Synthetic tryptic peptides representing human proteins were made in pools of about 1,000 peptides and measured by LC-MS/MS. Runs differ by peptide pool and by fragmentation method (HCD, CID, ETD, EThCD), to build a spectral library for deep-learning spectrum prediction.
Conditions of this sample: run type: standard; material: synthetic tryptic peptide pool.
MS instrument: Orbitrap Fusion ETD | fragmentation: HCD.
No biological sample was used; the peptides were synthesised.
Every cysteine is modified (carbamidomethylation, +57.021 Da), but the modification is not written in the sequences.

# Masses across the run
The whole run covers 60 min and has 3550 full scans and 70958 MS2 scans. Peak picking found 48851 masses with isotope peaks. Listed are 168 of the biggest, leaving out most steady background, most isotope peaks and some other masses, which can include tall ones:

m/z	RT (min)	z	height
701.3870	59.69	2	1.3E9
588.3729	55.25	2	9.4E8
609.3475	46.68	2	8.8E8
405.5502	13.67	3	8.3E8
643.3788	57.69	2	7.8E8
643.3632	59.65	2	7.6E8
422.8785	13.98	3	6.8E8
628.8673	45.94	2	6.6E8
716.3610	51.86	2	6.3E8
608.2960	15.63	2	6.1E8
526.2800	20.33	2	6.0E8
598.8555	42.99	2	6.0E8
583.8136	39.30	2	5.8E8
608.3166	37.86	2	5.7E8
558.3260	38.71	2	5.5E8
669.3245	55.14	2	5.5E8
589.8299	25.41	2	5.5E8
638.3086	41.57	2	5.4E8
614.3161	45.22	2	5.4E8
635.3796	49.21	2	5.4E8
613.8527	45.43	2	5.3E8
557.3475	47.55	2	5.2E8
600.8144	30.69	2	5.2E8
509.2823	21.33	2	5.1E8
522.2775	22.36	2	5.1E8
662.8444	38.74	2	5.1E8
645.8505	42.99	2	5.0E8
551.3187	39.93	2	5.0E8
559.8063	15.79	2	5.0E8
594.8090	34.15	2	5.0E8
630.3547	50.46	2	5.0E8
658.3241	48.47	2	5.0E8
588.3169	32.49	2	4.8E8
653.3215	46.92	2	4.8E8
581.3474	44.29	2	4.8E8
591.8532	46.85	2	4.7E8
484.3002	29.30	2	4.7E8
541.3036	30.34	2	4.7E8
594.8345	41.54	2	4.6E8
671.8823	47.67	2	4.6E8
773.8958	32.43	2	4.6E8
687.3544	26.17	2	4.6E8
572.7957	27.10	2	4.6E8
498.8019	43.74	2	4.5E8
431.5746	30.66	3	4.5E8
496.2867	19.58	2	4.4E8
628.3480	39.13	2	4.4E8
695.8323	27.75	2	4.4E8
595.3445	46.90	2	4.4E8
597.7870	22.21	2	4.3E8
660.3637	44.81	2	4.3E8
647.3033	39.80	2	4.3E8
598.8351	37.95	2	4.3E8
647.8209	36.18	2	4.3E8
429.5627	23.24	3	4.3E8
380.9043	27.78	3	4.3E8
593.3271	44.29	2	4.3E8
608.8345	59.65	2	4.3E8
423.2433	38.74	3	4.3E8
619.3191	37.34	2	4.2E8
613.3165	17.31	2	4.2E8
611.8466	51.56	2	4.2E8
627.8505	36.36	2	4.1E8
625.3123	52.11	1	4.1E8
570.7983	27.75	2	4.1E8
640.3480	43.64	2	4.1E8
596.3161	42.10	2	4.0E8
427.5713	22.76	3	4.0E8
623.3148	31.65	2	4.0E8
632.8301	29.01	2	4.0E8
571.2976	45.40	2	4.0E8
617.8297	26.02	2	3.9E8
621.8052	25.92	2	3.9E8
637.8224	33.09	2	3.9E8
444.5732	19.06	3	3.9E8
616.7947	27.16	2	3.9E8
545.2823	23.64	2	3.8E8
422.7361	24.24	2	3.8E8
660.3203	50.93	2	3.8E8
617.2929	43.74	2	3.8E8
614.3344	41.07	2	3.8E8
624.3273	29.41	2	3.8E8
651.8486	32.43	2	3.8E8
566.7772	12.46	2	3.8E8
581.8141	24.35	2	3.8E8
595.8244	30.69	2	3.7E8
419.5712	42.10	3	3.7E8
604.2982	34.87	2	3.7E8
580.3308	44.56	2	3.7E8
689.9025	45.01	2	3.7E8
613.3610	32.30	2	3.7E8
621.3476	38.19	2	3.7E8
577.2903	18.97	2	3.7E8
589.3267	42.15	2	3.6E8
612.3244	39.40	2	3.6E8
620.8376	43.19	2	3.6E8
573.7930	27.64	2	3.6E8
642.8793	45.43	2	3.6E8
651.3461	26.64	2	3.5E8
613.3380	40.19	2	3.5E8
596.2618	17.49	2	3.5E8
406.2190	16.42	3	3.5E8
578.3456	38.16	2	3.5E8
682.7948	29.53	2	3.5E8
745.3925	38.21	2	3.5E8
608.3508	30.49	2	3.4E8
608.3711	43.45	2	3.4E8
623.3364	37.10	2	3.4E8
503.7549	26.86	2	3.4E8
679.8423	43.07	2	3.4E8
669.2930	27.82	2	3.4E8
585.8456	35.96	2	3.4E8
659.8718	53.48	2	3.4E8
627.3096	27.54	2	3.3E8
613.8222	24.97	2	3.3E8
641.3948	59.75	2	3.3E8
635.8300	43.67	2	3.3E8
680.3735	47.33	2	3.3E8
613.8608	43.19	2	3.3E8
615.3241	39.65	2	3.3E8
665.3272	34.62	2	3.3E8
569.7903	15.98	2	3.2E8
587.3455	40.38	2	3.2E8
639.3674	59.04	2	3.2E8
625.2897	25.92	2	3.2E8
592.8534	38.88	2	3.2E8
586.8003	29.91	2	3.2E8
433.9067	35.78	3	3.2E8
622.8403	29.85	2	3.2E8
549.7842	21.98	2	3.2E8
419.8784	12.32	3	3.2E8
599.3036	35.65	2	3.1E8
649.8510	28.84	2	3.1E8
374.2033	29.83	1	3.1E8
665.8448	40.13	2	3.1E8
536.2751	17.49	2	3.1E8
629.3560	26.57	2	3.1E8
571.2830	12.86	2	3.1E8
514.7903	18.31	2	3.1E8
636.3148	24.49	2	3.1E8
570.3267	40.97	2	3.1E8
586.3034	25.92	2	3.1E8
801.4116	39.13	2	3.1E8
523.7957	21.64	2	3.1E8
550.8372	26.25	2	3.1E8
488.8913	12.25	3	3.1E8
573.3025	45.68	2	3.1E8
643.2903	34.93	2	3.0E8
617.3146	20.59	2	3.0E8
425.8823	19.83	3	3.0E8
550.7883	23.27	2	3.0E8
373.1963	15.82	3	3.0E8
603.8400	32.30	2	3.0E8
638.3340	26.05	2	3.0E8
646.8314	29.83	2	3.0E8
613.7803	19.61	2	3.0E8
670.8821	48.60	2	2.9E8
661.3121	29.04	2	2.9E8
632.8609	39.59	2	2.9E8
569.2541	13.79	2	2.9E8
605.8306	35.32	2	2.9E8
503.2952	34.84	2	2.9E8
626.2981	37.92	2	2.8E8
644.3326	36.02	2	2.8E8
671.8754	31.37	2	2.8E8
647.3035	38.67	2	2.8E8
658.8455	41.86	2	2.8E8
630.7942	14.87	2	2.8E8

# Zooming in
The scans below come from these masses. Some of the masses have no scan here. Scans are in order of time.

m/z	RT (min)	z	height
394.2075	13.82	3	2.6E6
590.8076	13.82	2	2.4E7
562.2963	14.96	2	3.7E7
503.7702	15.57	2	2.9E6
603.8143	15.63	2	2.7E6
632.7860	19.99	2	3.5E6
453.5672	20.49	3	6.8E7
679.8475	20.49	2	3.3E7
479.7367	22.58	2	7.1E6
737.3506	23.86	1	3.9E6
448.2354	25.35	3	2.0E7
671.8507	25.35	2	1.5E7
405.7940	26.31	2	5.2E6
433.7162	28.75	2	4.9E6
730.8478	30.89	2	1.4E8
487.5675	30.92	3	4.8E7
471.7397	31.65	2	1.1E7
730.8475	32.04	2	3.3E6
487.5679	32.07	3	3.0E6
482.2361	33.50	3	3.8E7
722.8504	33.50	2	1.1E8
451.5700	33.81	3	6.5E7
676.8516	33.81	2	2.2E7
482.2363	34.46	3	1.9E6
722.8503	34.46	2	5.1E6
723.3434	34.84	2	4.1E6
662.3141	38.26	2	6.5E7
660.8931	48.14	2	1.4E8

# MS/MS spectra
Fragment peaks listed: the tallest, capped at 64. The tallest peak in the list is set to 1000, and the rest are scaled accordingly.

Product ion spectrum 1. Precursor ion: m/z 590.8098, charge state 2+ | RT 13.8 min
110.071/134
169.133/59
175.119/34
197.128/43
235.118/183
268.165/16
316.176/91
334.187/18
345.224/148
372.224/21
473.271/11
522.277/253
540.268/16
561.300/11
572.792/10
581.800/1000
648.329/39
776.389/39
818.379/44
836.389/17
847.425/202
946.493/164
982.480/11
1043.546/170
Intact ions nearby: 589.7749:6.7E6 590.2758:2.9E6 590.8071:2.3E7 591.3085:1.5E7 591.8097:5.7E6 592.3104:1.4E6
ID: HPVAQSTDGIR
Confidence: very high
Peak labels:
110.07 → H immonium
169.13 → int. PV-CO
175.12 → y1
197.13 → int. PV
235.12 → b2
268.17 → int. PVA
316.18 → b3-H2O
334.19 → b3
345.22 → y3
522.28 → y10++
561.30 → y5
581.80 → prec-H2O++
648.33 → y6
776.39 → y7
818.38 → b8-H2O
836.39 → b8
847.43 → y8
946.49 → y9
1043.55 → y10

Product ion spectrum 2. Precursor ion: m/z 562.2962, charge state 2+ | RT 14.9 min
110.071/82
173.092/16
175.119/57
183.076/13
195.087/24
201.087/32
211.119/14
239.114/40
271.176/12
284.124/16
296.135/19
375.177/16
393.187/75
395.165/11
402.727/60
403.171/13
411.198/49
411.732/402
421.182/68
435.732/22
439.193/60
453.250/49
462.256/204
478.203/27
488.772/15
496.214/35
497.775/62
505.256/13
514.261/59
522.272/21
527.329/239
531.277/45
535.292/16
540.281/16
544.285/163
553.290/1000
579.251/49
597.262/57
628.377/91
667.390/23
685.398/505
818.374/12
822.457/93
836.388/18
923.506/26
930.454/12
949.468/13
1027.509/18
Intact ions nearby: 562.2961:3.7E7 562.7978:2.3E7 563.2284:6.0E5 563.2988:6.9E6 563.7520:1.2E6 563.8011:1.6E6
ID: EATHGTPAALR
Confidence: very high
Peak labels:
110.07 → H immonium
173.09 → a2
175.12 → y1
183.08 → b2-H2O
195.09 → int. HG
201.09 → b2
211.12 → int. TH-CO
239.11 → int. TH
271.18 → y2-NH3
284.12 → b3-H2O
296.14 → int. THG
393.19 → int. HGTP
402.73 → y8-H2O++
411.20 → a4
411.73 → y8++
421.18 → b4-H2O
439.19 → b4
453.25 → y9-H2O++
462.26 → y9++
478.20 → b5-H2O
488.77 → y10-H2O++
496.21 → b5
497.78 → y10++
527.33 → y5
553.29 → prec-H2O++
579.25 → b6-H2O
597.26 → b6
628.38 → y6
667.39 → y7-H2O
685.40 → y7
818.37 → b9-H2O
822.46 → y8
836.39 → b9
923.51 → y9
949.47 → b10

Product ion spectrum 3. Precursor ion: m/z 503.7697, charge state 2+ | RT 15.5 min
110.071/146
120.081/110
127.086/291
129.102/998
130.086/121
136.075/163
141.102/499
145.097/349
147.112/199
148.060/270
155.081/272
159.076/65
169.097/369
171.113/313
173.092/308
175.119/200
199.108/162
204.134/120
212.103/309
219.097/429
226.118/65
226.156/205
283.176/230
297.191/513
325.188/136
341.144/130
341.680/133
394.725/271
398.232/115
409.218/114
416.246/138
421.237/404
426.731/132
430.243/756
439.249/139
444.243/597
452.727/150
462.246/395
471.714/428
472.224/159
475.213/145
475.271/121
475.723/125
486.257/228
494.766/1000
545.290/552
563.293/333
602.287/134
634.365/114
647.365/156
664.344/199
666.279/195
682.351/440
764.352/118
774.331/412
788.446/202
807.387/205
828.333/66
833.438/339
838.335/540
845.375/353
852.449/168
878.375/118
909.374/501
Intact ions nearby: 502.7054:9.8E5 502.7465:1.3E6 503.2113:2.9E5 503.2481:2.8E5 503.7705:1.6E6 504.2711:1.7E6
ID: GPGLHTPKAE
Confidence: very high
Peak labels:
110.07 → H immonium
127.09 → a2
148.06 → y1
155.08 → b2
171.11 → int. GL
199.11 → int. TP
212.10 → b3
219.10 → y2
226.16 → int. PK
297.19 → a4
325.19 → b4
341.68 → y6++
394.73 → b8++
409.22 → int. GLHT
421.24 → b9-H2O++
426.73 → y8++
430.24 → b9++
444.24 → y4
462.25 → b5
494.77 → prec-H2O++
545.29 → y5
563.29 → b6
664.34 → y6-H2O
682.35 → y6
788.45 → b8
852.45 → y8

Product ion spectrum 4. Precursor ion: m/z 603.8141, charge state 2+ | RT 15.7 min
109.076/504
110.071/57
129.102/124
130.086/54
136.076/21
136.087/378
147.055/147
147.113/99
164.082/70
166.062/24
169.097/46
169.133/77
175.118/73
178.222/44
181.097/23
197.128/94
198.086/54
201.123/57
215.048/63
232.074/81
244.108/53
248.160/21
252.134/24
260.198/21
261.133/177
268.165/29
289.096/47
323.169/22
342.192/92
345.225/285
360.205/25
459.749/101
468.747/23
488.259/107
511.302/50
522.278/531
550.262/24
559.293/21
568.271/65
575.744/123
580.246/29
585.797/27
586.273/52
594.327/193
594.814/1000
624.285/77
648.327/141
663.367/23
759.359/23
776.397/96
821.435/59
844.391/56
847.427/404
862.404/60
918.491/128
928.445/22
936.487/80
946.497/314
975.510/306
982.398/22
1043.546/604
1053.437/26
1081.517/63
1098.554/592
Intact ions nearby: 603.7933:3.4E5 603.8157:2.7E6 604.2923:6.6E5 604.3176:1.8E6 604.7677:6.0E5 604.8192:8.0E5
Relative to scan 1, the neutral mass is about 26.01 Da heavier. Recurring here: scan 1's y1, y3, y6, y7, y8, y9, y10 and y10++. Shifted by that mass: scan 1's b2 to 261.13, b3 to 360.21, b8 to 862.40.
ID: (+26.02)-HPVAQSTDGIR
Confidence: moderate
Peak labels:
110.07 → H immonium
136.09 → a1
164.08 → b1
169.13 → int. PV-CO
175.12 → y1
197.13 → int. PV
261.13 → b2
268.17 → int. PVA
342.19 → b3-H2O
345.23 → y3
360.21 → b3
522.28 → y10++
559.29 → b5
594.81 → prec-H2O++
648.33 → y6
759.36 → y7-NH3
776.40 → y7
844.39 → b8-H2O
847.43 → y8
862.40 → b8
946.50 → y9
1043.55 → y10

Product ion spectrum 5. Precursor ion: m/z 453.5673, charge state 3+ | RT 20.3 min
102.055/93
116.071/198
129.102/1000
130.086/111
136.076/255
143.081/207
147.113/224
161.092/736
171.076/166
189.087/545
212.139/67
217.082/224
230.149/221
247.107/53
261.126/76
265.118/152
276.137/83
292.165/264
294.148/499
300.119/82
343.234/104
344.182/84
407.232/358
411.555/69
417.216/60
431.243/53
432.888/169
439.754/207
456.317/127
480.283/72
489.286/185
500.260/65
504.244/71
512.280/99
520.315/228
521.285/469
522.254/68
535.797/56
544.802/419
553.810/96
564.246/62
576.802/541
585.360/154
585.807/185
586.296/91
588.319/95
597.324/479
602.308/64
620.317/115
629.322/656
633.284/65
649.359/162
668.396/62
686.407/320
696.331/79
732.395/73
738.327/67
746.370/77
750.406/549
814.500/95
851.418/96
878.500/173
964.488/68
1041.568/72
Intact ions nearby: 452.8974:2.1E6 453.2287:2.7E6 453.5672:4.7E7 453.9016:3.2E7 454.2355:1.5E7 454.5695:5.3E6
ID: TSEYKTEIIM(+15.99)K
Confidence: very high
Peak labels:
102.06 → E immonium
129.10 → y1-H2O
130.09 → y1-NH3
136.08 → Y immonium
147.11 → y1
161.09 → a2
171.08 → b2-H2O
189.09 → b2
217.08 → int. SE
230.15 → y2-CH4SO
261.13 → int. IM(+15.99)
276.14 → y2-H2O
292.17 → int. YK
294.15 → y2
300.12 → b3-H2O
343.23 → y3-CH4SO
344.18 → int. TEI
407.23 → y3
431.24 → y7-NH3++
439.75 → y7++
456.32 → y4-CH4SO
489.29 → y8-CH4SO++
512.28 → y8-H2O++
520.32 → y4
521.29 → y8++
522.25 → int. EYKT
553.81 → y9-CH4SO++
576.80 → y9-H2O++
585.36 → y5-CH4SO
585.81 → y9++
597.32 → y10-CH4SO++
620.32 → y10-H2O++
629.32 → y10++
649.36 → y5
686.41 → y6-CH4SO
732.40 → y6-H2O
750.41 → y6
814.50 → y7-CH4SO
878.50 → y7
1041.57 → y8

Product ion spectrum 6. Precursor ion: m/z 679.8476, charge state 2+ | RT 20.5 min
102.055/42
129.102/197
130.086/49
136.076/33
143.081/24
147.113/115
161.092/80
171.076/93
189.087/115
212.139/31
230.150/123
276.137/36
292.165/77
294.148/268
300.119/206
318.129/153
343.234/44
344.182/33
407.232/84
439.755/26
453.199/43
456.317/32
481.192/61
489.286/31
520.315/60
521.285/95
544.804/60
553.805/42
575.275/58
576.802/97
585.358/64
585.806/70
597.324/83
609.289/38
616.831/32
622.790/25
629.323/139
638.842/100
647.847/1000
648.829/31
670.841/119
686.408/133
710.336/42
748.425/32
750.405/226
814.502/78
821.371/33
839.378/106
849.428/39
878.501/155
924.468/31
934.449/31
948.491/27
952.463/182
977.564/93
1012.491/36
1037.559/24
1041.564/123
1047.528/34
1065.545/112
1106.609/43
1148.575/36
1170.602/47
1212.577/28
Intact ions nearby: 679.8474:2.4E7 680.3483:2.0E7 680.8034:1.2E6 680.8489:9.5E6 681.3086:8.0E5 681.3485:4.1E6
The same neutral mass as scan 5, in a different charge state and at about the same time. The peaks in common include scan 5's y4, y6, y7, y7++, y8, y8++, y9++ and y10++.
ID: TSEYKTEIIM(+15.99)K
Confidence: very high
Peak labels:
102.06 → E immonium
129.10 → y1-H2O
130.09 → y1-NH3
136.08 → Y immonium
147.11 → y1
161.09 → a2
171.08 → b2-H2O
189.09 → b2
230.15 → y2-CH4SO
276.14 → y2-H2O
292.17 → int. YK
294.15 → y2
300.12 → b3-H2O
318.13 → b3
343.23 → y3-CH4SO
344.18 → int. TEI
407.23 → y3
439.76 → y7++
453.20 → a4
456.32 → y4-CH4SO
481.19 → b4
489.29 → y8-CH4SO++
520.32 → y4
521.29 → y8++
553.81 → y9-CH4SO++
576.80 → y9-H2O++
585.36 → y5-CH4SO
585.81 → y9++
597.32 → y10-CH4SO++
609.29 → b5
629.32 → y10++
647.85 → prec-CH4SO++
670.84 → prec-H2O++
686.41 → y6-CH4SO
710.34 → b6
750.41 → y6
814.50 → y7-CH4SO
821.37 → b7-H2O
839.38 → b7
878.50 → y7
924.47 → a8
934.45 → b8-H2O
952.46 → b8
977.56 → y8-CH4SO
1037.56 → a9
1041.56 → y8
1047.53 → b9-H2O
1065.55 → b9
1106.61 → y9-CH4SO
1148.58 → b10-CH4SO
1170.60 → y9
1212.58 → b10

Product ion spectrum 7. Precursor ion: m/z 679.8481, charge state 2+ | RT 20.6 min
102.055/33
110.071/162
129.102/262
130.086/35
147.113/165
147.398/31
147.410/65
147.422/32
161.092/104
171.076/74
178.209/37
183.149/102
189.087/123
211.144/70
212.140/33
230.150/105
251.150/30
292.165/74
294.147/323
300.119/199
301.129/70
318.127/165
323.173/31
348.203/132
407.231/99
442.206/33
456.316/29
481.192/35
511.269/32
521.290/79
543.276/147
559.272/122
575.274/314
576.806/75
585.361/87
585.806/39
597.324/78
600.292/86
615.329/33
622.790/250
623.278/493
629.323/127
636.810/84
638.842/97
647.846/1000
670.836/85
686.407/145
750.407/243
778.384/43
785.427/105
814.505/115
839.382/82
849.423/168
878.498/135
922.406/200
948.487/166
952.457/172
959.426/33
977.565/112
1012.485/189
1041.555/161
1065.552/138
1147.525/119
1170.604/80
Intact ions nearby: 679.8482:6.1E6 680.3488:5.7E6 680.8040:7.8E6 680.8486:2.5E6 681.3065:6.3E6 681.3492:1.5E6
Same precursor as scan 6 and at about the same time. Recurring here: that scan's y3, y6, y7, y8, y8++, y9, y9++ and y10++.
ID: TSEYKTEIIM(+15.99)K
Confidence: very high
Peak labels:
102.06 → E immonium
129.10 → y1-H2O
130.09 → y1-NH3
147.11 → y1
161.09 → a2
171.08 → b2-H2O
189.09 → b2
230.15 → y2-CH4SO
294.15 → y2
300.12 → b3-H2O
318.13 → b3
407.23 → y3
456.32 → y4-CH4SO
481.19 → b4
521.29 → y8++
576.81 → y9-H2O++
585.36 → y5-CH4SO
585.81 → y9++
597.32 → y10-CH4SO++
629.32 → y10++
647.85 → prec-CH4SO++
670.84 → prec-H2O++
686.41 → y6-CH4SO
750.41 → y6
814.51 → y7-CH4SO
839.38 → b7
878.50 → y7
952.46 → b8
977.57 → y8-CH4SO
1041.56 → y8
1065.55 → b9
1170.60 → y9

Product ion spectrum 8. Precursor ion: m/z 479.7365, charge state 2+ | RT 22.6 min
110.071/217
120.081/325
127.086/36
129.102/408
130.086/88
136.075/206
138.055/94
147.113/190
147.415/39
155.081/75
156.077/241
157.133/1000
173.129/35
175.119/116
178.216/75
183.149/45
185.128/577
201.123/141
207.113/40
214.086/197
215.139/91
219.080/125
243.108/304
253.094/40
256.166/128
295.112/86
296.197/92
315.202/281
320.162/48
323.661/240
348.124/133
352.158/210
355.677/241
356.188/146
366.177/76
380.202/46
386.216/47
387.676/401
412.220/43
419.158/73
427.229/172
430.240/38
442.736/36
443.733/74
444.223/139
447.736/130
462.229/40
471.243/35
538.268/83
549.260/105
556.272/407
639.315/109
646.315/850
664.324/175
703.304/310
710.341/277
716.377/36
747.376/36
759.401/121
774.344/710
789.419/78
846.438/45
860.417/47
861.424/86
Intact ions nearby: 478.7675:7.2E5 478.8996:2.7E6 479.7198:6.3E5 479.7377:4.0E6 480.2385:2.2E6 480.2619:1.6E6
ID: ALAM(+15.99)EALSH
Confidence: very high
Peak labels:
110.07 → H immonium
156.08 → y1
157.13 → a2
173.13 → int. LS-CO
185.13 → b2
201.12 → int. LS
219.08 → int. AM(+15.99)
243.11 → y2
256.17 → b3
320.16 → y6-CH4SO++
348.12 → int. AM(+15.99)E
352.16 → y6++
355.68 → y7-CH4SO++
356.19 → y3
387.68 → y7++
419.16 → int. AM(+15.99)EA
427.23 → y4
447.74 → prec-CH4SO++
556.27 → y5
639.32 → y6-CH4SO
703.30 → y6
710.34 → y7-CH4SO
774.34 → y7

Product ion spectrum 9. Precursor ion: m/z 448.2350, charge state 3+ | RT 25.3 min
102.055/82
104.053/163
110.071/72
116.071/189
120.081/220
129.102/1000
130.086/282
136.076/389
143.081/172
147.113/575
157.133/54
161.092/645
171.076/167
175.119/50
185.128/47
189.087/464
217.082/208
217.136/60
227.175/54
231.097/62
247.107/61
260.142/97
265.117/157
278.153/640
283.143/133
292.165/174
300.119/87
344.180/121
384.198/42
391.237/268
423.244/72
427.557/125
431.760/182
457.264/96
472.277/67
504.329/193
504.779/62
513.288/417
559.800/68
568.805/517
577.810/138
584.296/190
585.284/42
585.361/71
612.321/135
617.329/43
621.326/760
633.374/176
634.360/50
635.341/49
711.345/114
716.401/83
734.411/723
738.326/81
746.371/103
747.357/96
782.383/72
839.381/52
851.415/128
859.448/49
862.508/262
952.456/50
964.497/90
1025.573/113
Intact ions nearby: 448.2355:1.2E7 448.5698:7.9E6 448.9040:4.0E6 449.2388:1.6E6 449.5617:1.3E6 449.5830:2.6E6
Compared with scan 5, the neutral mass is about 16.00 Da lighter. The peaks in common include scan 5's b2 and y1. Shifted by that mass, divided by the ion's charge: that scan's y2 to 278.15, y3 to 391.24, y6 to 734.41, y7 to 862.51, y7++ to 431.76.
ID: TSEYKTEIIMK
Confidence: very high
Peak labels:
102.06 → E immonium
104.05 → M immonium
129.10 → y1-H2O
130.09 → y1-NH3
136.08 → Y immonium
147.11 → y1
161.09 → a2
171.08 → b2-H2O
189.09 → b2
217.08 → int. SE
227.18 → int. II
231.10 → int. TE
260.14 → y2-H2O
278.15 → y2
292.17 → int. YK
300.12 → b3-H2O
344.18 → int. TEI
391.24 → y3
423.24 → y7-NH3++
431.76 → y7++
457.26 → int. TEII
472.28 → int. KTEI
504.78 → y8-NH3++
513.29 → y8++
568.81 → y9-H2O++
577.81 → y9++
612.32 → y10-H2O++
621.33 → y10++
716.40 → y6-H2O
734.41 → y6
839.38 → b7
862.51 → y7
952.46 → b8
1025.57 → y8

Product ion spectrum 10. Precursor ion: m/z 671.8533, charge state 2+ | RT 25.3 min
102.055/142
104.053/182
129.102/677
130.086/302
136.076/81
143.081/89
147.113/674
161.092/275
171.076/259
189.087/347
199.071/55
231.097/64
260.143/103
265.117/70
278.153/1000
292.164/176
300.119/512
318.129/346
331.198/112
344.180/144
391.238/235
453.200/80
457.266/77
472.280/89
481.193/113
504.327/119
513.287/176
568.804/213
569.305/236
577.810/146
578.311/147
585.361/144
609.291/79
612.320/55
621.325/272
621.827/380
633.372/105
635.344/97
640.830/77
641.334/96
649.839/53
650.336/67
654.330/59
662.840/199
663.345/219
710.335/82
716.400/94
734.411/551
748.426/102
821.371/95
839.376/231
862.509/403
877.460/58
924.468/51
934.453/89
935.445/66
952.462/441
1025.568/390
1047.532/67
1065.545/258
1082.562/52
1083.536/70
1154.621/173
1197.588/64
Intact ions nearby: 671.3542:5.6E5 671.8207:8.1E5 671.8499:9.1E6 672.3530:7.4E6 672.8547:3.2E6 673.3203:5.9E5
Same neutral mass as scan 9, at another charge and at about the same time. Shared peaks include scan 9's y2, y3, y6, y7, y8, y8++, y9++ and y10++.
ID: TSEYKTEIIMK
Confidence: high
Peak labels:
102.06 → E immonium
104.05 → M immonium
129.10 → y1-H2O
130.09 → y1-NH3
136.08 → Y immonium
147.11 → y1
161.09 → a2
171.08 → b2-H2O
189.09 → b2
231.10 → int. TE
260.14 → y2-H2O
278.15 → y2
292.16 → int. YK
300.12 → b3-H2O
318.13 → b3
344.18 → int. TEI
391.24 → y3
453.20 → a4
457.27 → int. TEII
472.28 → int. KTEI
481.19 → b4
513.29 → y8++
568.80 → y9-H2O++
569.31 → y9-H2O++ isotope
577.81 → y9++
578.31 → y9++ isotope
609.29 → b5
612.32 → y10-H2O++
621.33 → y10++
621.83 → y10++ isotope
662.84 → prec-H2O++
663.35 → prec-H2O++ isotope
710.34 → b6
716.40 → y6-H2O
734.41 → y6
821.37 → b7-H2O
839.38 → b7
862.51 → y7
924.47 → a8
934.45 → b8-H2O
935.45 → b8-H2O isotope
952.46 → b8
1025.57 → y8
1047.53 → b9-H2O
1065.55 → b9
1154.62 → y9

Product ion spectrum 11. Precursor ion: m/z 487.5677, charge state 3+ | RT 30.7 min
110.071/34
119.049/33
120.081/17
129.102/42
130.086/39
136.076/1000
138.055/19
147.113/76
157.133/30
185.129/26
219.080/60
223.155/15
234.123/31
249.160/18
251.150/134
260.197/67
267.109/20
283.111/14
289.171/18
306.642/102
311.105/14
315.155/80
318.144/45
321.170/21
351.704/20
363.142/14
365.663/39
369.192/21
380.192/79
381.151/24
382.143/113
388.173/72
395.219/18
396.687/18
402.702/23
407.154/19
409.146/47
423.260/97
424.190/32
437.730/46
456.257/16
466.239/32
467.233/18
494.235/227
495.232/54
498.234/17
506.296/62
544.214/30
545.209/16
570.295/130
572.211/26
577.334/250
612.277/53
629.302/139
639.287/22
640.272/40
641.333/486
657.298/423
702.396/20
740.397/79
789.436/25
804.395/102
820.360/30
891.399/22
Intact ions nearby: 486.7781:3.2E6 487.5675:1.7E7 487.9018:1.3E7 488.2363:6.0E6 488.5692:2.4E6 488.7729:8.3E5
ID: LHENYYAM(+15.99)YLK
Confidence: very high
Peak labels:
110.07 → H immonium
129.10 → y1-H2O
130.09 → y1-NH3
136.08 → Y immonium
147.11 → y1
219.08 → int. AM(+15.99)
223.16 → a2
251.15 → b2
260.20 → y2
267.11 → int. HE
283.11 → int. M(+15.99)Y-CO
289.17 → y5-CH4SO++
311.11 → int. M(+15.99)Y
321.17 → y5++
363.14 → int. HEN-H2O
380.19 → b3
381.15 → int. HEN
382.14 → int. YAM(+15.99)
402.70 → y6++
407.15 → int. ENY
423.26 → y3
424.19 → int. M(+15.99)YL
466.24 → a4
494.24 → b4
495.23 → int. AM(+15.99)YL
506.30 → y4-CH4SO
544.21 → int. HENY
545.21 → int. YYAM(+15.99)
570.30 → y4
577.33 → y5-CH4SO
629.30 → a5
639.29 → b5-H2O
640.27 → b5-NH3
641.33 → y5
657.30 → b5
740.40 → y6-CH4SO
804.40 → y6
820.36 → b6
891.40 → b7

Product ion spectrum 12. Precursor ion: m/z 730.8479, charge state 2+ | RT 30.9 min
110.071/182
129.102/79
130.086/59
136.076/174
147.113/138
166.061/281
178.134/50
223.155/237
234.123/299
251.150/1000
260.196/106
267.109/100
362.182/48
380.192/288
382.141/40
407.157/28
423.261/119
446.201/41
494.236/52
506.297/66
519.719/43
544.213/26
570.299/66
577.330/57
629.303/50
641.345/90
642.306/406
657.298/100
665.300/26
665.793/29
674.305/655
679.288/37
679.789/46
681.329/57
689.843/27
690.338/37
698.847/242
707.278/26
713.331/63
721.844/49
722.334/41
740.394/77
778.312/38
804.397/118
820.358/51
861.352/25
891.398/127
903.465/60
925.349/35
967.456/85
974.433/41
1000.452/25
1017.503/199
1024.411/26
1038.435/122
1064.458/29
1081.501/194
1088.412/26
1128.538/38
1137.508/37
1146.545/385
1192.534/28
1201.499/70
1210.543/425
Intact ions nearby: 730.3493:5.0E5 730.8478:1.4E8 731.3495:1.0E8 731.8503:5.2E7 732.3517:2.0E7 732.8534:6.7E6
The same neutral mass as scan 11, at another charge and at about the same time. The peaks in common include that scan's b5, b6, b7, y1, y2, y3, y4 and y6.
ID: LHENYYAM(+15.99)YLK
Confidence: very high
Peak labels:
110.07 → H immonium
129.10 → y1-H2O
130.09 → y1-NH3
136.08 → Y immonium
147.11 → y1
223.16 → a2
251.15 → b2
260.20 → y2
267.11 → int. HE
362.18 → b3-H2O
380.19 → b3
382.14 → int. YAM(+15.99)
407.16 → int. ENY
423.26 → y3
446.20 → b7++
494.24 → b4
506.30 → y4-CH4SO
519.72 → b8++
544.21 → int. HENY
570.30 → y4
577.33 → y5-CH4SO
629.30 → a5
642.31 → y10-CH4SO++
657.30 → b5
665.30 → y10-H2O++
665.79 → y10-NH3++
674.31 → y10++
698.85 → prec-CH4SO++
721.84 → prec-H2O++
722.33 → prec-NH3++
740.39 → y6-CH4SO
804.40 → y6
820.36 → b6
891.40 → b7
903.47 → y7-CH4SO
967.46 → y7
974.43 → b8-CH4SO
1017.50 → y8-CH4SO
1038.44 → b8
1081.50 → y8
1137.51 → b9-CH4SO
1146.55 → y9-CH4SO
1192.53 → y9-H2O
1201.50 → b9
1210.54 → y9

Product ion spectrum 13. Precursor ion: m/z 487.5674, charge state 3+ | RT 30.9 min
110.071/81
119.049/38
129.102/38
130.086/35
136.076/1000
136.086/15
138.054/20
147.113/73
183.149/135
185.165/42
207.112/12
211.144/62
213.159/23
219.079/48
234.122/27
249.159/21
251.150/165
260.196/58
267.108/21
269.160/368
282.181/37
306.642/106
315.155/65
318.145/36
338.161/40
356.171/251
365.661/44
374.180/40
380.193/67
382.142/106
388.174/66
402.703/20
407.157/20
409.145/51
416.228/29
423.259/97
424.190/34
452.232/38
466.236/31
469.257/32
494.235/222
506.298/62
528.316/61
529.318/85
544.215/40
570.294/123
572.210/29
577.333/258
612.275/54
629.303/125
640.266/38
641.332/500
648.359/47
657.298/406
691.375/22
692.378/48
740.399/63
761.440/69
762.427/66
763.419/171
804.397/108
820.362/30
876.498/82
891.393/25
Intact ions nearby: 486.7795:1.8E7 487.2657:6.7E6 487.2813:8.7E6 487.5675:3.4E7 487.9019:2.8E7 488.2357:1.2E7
The same neutral mass as scan 12, at another charge and at about the same time. The peaks in common include that scan's b5, b6, b7, y1, y2, y3, y4 and y6.
ID: LHENYYAM(+15.99)YLK
Confidence: very high
Peak labels:
110.07 → H immonium
129.10 → y1-H2O
130.09 → y1-NH3
136.08 → Y immonium
147.11 → y1
219.08 → int. AM(+15.99)
251.15 → b2
260.20 → y2
267.11 → int. HE
380.19 → b3
382.14 → int. YAM(+15.99)
402.70 → y6++
407.16 → int. ENY
423.26 → y3
424.19 → int. M(+15.99)YL
466.24 → a4
494.24 → b4
506.30 → y4-CH4SO
544.22 → int. HENY
570.29 → y4
577.33 → y5-CH4SO
629.30 → a5
640.27 → b5-NH3
641.33 → y5
657.30 → b5
740.40 → y6-CH4SO
804.40 → y6
820.36 → b6
891.39 → b7

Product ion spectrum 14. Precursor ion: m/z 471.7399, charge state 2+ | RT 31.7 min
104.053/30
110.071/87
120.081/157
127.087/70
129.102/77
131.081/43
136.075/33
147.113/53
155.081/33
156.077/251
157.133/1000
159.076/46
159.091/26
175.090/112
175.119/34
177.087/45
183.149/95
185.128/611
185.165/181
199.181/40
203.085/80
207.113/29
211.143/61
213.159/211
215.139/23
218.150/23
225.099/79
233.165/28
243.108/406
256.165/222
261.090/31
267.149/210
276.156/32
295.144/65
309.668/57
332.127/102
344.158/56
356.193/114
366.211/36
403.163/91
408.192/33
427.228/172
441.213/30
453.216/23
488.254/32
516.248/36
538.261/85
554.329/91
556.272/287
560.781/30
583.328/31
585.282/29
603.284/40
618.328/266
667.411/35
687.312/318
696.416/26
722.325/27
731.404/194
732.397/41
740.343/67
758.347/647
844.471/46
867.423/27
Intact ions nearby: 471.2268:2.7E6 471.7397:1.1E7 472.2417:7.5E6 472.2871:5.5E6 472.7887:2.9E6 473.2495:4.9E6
Against scan 8, this peptide measures about 15.99 Da lighter. Recurring here: that scan's b2, b3, y1, y2, y3, y4 and y5. Moved by the same mass, divided by the ion's charge: that scan's y6 to 687.31, y6++ to 344.16, y7 to 758.35.
ID: ALAMEALSH
Confidence: very high
Peak labels:
104.05 → M immonium
110.07 → H immonium
156.08 → y1
157.13 → a2
175.09 → int. AM-CO
185.13 → b2
203.09 → int. AM
225.10 → y2-H2O
243.11 → y2
256.17 → b3
261.09 → int. ME
332.13 → int. AME
344.16 → y6++
356.19 → y3
403.16 → int. AMEA
427.23 → y4
488.25 → a5
516.25 → b5
538.26 → y5-H2O
556.27 → y5
687.31 → y6
740.34 → y7-H2O
758.35 → y7

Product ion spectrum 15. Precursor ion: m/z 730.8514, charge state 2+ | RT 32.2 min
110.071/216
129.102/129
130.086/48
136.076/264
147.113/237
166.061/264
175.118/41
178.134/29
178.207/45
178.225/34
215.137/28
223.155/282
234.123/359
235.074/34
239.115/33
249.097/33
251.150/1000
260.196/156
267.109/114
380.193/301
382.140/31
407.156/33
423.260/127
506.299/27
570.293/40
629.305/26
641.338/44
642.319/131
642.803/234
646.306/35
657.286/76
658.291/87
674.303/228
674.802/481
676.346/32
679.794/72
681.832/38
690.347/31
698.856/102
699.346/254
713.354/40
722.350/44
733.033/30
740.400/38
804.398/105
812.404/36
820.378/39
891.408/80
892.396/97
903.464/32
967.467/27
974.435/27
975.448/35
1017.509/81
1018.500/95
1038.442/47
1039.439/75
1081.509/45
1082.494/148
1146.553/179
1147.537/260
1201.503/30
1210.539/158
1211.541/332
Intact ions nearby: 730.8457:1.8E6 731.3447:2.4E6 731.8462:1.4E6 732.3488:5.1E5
The same neutral mass as scan 11, at another charge. Shared peaks include scan 11's b6, b7, y1, y2, y3, y4, y5 and y6.
ID: LHENYYAM(+15.99)YLK
Confidence: high
Peak labels:
110.07 → H immonium
129.10 → y1-H2O
130.09 → y1-NH3
136.08 → Y immonium
147.11 → y1
223.16 → a2
239.12 → int. HE-CO
249.10 → int. HE-H2O
251.15 → b2
260.20 → y2
267.11 → int. HE
380.19 → b3
382.14 → int. YAM(+15.99)
407.16 → int. ENY
423.26 → y3
506.30 → y4-CH4SO
570.29 → y4
629.31 → a5
641.34 → y5
657.29 → b5
674.30 → y10++
698.86 → prec-CH4SO++
722.35 → prec-NH3++
740.40 → y6-CH4SO
804.40 → y6
820.38 → b6
891.41 → b7
903.46 → y7-CH4SO
967.47 → y7
974.44 → b8-CH4SO
1017.51 → y8-CH4SO
1018.50 → y8-CH4SO isotope
1038.44 → b8
1081.51 → y8
1146.55 → y9-CH4SO
1201.50 → b9
1210.54 → y9

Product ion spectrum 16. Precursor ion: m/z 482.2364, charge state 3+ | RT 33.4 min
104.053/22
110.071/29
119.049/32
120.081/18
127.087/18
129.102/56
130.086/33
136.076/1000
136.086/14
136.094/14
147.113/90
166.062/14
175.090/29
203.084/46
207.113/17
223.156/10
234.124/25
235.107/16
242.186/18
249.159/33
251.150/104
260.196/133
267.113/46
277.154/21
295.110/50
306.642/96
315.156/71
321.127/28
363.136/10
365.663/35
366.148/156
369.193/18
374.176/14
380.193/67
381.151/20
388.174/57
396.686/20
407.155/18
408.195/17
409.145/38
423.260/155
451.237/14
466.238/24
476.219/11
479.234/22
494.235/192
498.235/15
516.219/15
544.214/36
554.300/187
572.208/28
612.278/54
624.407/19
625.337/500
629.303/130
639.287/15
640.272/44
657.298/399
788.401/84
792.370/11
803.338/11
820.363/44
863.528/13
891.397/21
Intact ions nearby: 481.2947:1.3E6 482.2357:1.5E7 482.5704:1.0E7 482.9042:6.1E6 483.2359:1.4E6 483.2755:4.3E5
Against scan 13, the neutral mass is about 15.99 Da lighter. Shared peaks include that scan's b3, b4, b5, b6, b7, y1, y2 and y3. Moved by the same mass: that scan's y4 to 554.30, y5 to 625.34, y6 to 788.40.
ID: LHENYYAMYLK
Confidence: very high
Peak labels:
104.05 → M immonium
110.07 → H immonium
129.10 → y1-H2O
130.09 → y1-NH3
136.08 → Y immonium
147.11 → y1
175.09 → int. AM-CO
203.08 → int. AM
207.11 → int. YA-CO
223.16 → a2
235.11 → int. YA
242.19 → y2-H2O
249.16 → int. YL-CO
251.15 → b2
260.20 → y2
267.11 → int. HE
277.15 → int. YL
295.11 → int. MY
363.14 → int. HEN-H2O
366.15 → int. YAM
380.19 → b3
381.15 → int. HEN
407.16 → int. ENY
408.20 → int. MYL
423.26 → y3
466.24 → a4
479.23 → int. AMYL
494.24 → b4
544.21 → int. HENY
554.30 → y4
625.34 → y5
629.30 → a5
639.29 → b5-H2O
640.27 → b5-NH3
657.30 → b5
788.40 → y6
792.37 → a6
803.34 → b6-NH3
820.36 → b6
891.40 → b7

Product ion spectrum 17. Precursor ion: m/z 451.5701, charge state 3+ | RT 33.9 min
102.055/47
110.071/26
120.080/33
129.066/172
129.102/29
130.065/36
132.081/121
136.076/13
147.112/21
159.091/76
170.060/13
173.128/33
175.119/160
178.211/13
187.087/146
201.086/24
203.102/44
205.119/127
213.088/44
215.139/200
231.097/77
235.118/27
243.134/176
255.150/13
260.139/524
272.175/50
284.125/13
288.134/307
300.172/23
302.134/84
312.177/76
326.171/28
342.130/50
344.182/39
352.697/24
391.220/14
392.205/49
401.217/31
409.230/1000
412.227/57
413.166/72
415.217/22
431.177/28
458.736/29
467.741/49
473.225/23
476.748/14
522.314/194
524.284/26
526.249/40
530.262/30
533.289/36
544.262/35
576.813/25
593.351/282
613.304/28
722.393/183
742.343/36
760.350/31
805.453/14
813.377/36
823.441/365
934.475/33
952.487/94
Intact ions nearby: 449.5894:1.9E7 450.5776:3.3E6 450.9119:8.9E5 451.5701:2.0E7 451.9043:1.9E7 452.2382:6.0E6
ID: TWLETEALPHR
Confidence: very high
Peak labels:
102.06 → E immonium
110.07 → H immonium
159.09 → W immonium
175.12 → y1
201.09 → int. EA
203.10 → int. ET-CO
205.12 → y3++
213.09 → int. ET-H2O
215.14 → int. LE-CO
231.10 → int. ET
235.12 → int. PH
243.13 → int. LE
260.14 → a2
272.18 → int. WL-CO
284.13 → int. TEA-H2O
288.13 → b2
300.17 → int. WL
302.13 → int. TEA
312.18 → y2
326.17 → int. LET-H2O
344.18 → int. LET
352.70 → y6-H2O++
391.22 → y3-H2O
392.21 → y3-NH3
401.22 → b3
409.23 → y3
412.23 → y7++
415.22 → int. TEAL
431.18 → int. ETEA
467.74 → y8-H2O++
473.23 → int. LETE
476.75 → y8++
522.31 → y4
524.28 → y9-H2O++
530.26 → b4
533.29 → y9++
593.35 → y5
613.30 → b5-H2O
722.39 → y6
742.34 → b6-H2O
760.35 → b6
813.38 → b7-H2O
823.44 → y7
934.48 → y8-H2O
952.49 → y8

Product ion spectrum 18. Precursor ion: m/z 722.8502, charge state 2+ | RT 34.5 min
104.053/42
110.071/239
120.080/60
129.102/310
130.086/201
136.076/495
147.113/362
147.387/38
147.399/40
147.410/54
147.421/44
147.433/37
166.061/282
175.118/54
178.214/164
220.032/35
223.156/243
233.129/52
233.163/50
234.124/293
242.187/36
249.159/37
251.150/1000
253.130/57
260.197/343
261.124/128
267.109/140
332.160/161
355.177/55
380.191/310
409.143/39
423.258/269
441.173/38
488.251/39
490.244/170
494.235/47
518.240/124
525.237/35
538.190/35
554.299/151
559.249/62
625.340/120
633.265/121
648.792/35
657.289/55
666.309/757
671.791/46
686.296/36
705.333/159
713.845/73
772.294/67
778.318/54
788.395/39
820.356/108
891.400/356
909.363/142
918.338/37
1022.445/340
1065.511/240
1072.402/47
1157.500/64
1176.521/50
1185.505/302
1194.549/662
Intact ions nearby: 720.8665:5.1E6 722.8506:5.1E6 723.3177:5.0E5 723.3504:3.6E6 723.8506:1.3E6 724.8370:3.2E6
Same neutral mass as scan 16, at another charge. The peaks in common include scan 16's b6, b7, y1, y2, y3, y4, y5 and y6.
ID: LHENYYAMYLK
Confidence: very high
Peak labels:
104.05 → M immonium
110.07 → H immonium
129.10 → y1-H2O
130.09 → y1-NH3
136.08 → Y immonium
147.11 → y1
223.16 → a2
242.19 → y2-H2O
251.15 → b2
260.20 → y2
267.11 → int. HE
380.19 → b3
423.26 → y3
441.17 → int. NYY
494.24 → b4
554.30 → y4
625.34 → y5
657.29 → b5
666.31 → y10++
713.85 → prec-H2O++
788.40 → y6
820.36 → b6
891.40 → b7
1022.45 → b8
1065.51 → y8
1157.50 → a9
1176.52 → y9-H2O
1185.51 → b9
1194.55 → y9

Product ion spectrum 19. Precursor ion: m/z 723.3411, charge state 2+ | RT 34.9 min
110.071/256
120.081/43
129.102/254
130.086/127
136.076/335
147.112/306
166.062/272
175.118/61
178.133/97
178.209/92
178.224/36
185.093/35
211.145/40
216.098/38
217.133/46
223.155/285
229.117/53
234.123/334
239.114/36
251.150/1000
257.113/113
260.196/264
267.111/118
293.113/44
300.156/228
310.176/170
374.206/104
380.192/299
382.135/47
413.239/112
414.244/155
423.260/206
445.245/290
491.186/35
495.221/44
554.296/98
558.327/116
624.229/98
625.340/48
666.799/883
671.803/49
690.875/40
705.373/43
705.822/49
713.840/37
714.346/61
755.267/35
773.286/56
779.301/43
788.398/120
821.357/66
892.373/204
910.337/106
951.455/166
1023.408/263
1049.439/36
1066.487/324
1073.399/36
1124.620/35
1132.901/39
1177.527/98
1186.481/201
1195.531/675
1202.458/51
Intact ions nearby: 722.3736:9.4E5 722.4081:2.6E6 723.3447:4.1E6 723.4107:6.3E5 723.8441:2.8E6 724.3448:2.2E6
Against scan 16, the neutral mass is about 0.98 Da heavier. The peaks in common include that scan's b2, b3, y1, y2, y3, y4, y5 and y6. Moved by the same mass: that scan's b4 to 495.22, b7 to 892.37.
ID: LHEN(+0.98)YYAMYLK
Confidence: very high
Peak labels:
110.07 → H immonium
129.10 → y1-H2O
130.09 → y1-NH3
136.08 → Y immonium
147.11 → y1
223.16 → a2
239.11 → int. HE-CO
251.15 → b2
260.20 → y2
267.11 → int. HE
380.19 → b3
382.14 → int. HEN(+0.98)
423.26 → y3
495.22 → b4
554.30 → y4
625.34 → y5
666.80 → y10++
788.40 → y6
892.37 → b7
951.46 → y7
1023.41 → b8
1066.49 → y8
1177.53 → y9-H2O
1186.48 → b9
1195.53 → y9

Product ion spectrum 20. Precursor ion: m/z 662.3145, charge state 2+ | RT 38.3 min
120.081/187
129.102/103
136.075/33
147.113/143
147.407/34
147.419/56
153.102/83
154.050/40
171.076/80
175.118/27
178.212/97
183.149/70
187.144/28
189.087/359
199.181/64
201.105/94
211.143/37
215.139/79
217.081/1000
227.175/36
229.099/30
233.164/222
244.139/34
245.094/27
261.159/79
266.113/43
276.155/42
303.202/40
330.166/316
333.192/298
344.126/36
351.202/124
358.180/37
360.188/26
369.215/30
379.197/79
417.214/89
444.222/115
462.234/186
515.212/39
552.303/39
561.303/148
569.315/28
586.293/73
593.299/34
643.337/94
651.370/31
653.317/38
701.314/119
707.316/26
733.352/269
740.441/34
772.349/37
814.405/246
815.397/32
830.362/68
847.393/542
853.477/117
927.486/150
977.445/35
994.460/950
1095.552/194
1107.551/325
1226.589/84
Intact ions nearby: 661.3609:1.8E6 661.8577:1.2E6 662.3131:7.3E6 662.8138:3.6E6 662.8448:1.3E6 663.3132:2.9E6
ID: SEIFNGDVEWK
Confidence: very high
Peak labels:
120.08 → F immonium
129.10 → y1-H2O
147.11 → y1
189.09 → a2
217.08 → b2
233.16 → int. IF-CO
261.16 → int. IF
330.17 → b3
333.19 → y2
444.22 → y3-H2O
462.23 → y3
561.30 → y4
733.35 → y6
830.36 → y7-NH3
847.39 → y7
994.46 → y8
1107.55 → y9

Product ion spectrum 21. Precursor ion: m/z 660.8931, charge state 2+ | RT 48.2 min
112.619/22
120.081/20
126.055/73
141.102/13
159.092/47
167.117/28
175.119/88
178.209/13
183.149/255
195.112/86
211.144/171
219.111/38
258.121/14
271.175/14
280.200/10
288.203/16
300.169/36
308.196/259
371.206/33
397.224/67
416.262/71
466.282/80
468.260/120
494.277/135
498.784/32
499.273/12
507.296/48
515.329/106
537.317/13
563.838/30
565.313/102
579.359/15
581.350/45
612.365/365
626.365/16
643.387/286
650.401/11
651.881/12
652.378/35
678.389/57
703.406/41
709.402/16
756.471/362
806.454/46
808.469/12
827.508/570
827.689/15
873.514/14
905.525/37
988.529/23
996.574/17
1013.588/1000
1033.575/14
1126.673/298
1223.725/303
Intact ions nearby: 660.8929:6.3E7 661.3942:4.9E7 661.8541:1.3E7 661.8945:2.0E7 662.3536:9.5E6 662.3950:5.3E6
ID: PPIWAIQVQLR
Confidence: high
Peak labels:
159.09 → W immonium
167.12 → a2
175.12 → y1
183.15 → int. PI-CO
195.11 → b2
211.14 → int. PI
258.12 → int. WA
271.18 → y2-NH3
280.20 → a3
288.20 → y2
300.17 → int. IW
308.20 → b3
371.21 → int. IWA
397.22 → int. PIW
416.26 → y3
466.28 → a4
468.26 → int. PIWA
494.28 → b4
498.78 → y8-NH3++
499.27 → int. WAIQ
507.30 → y8++
515.33 → y4
537.32 → a5
563.84 → y9++
565.31 → b5
581.35 → int. PIWAI
612.37 → y10++
626.37 → y5-NH3
643.39 → y5
650.40 → a6
651.88 → prec-H2O++
652.38 → prec-NH3++
678.39 → b6
709.40 → int. PIWAIQ
756.47 → y6
806.45 → b7
827.51 → y7
905.53 → b8
1013.59 → y8
1033.58 → b9
1126.67 → y9
1223.73 → y10

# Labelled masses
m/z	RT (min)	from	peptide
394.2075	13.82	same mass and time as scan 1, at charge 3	HPVAQSTDGIR
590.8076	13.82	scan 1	HPVAQSTDGIR
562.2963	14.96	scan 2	EATHGTPAALR
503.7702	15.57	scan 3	GPGLHTPKAE
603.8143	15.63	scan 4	(+26.02)-HPVAQSTDGIR (uncertain)
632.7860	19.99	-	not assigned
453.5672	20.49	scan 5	TSEYKTEIIM(+15.99)K
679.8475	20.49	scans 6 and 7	TSEYKTEIIM(+15.99)K
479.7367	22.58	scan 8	ALAM(+15.99)EALSH
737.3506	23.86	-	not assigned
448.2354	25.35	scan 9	TSEYKTEIIMK
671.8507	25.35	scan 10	TSEYKTEIIMK
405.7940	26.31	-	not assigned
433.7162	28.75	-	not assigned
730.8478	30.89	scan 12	LHENYYAM(+15.99)YLK
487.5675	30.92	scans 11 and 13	LHENYYAM(+15.99)YLK
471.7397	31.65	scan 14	ALAMEALSH
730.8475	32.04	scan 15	LHENYYAM(+15.99)YLK
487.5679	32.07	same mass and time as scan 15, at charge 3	LHENYYAM(+15.99)YLK
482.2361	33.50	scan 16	LHENYYAMYLK
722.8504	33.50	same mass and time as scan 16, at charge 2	LHENYYAMYLK
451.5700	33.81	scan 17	TWLETEALPHR
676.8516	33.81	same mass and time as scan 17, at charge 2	TWLETEALPHR
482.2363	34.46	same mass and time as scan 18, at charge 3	LHENYYAMYLK
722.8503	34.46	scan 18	LHENYYAMYLK
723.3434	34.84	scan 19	LHEN(+0.98)YYAMYLK
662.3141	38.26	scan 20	SEIFNGDVEWK
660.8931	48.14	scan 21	PPIWAIQVQLR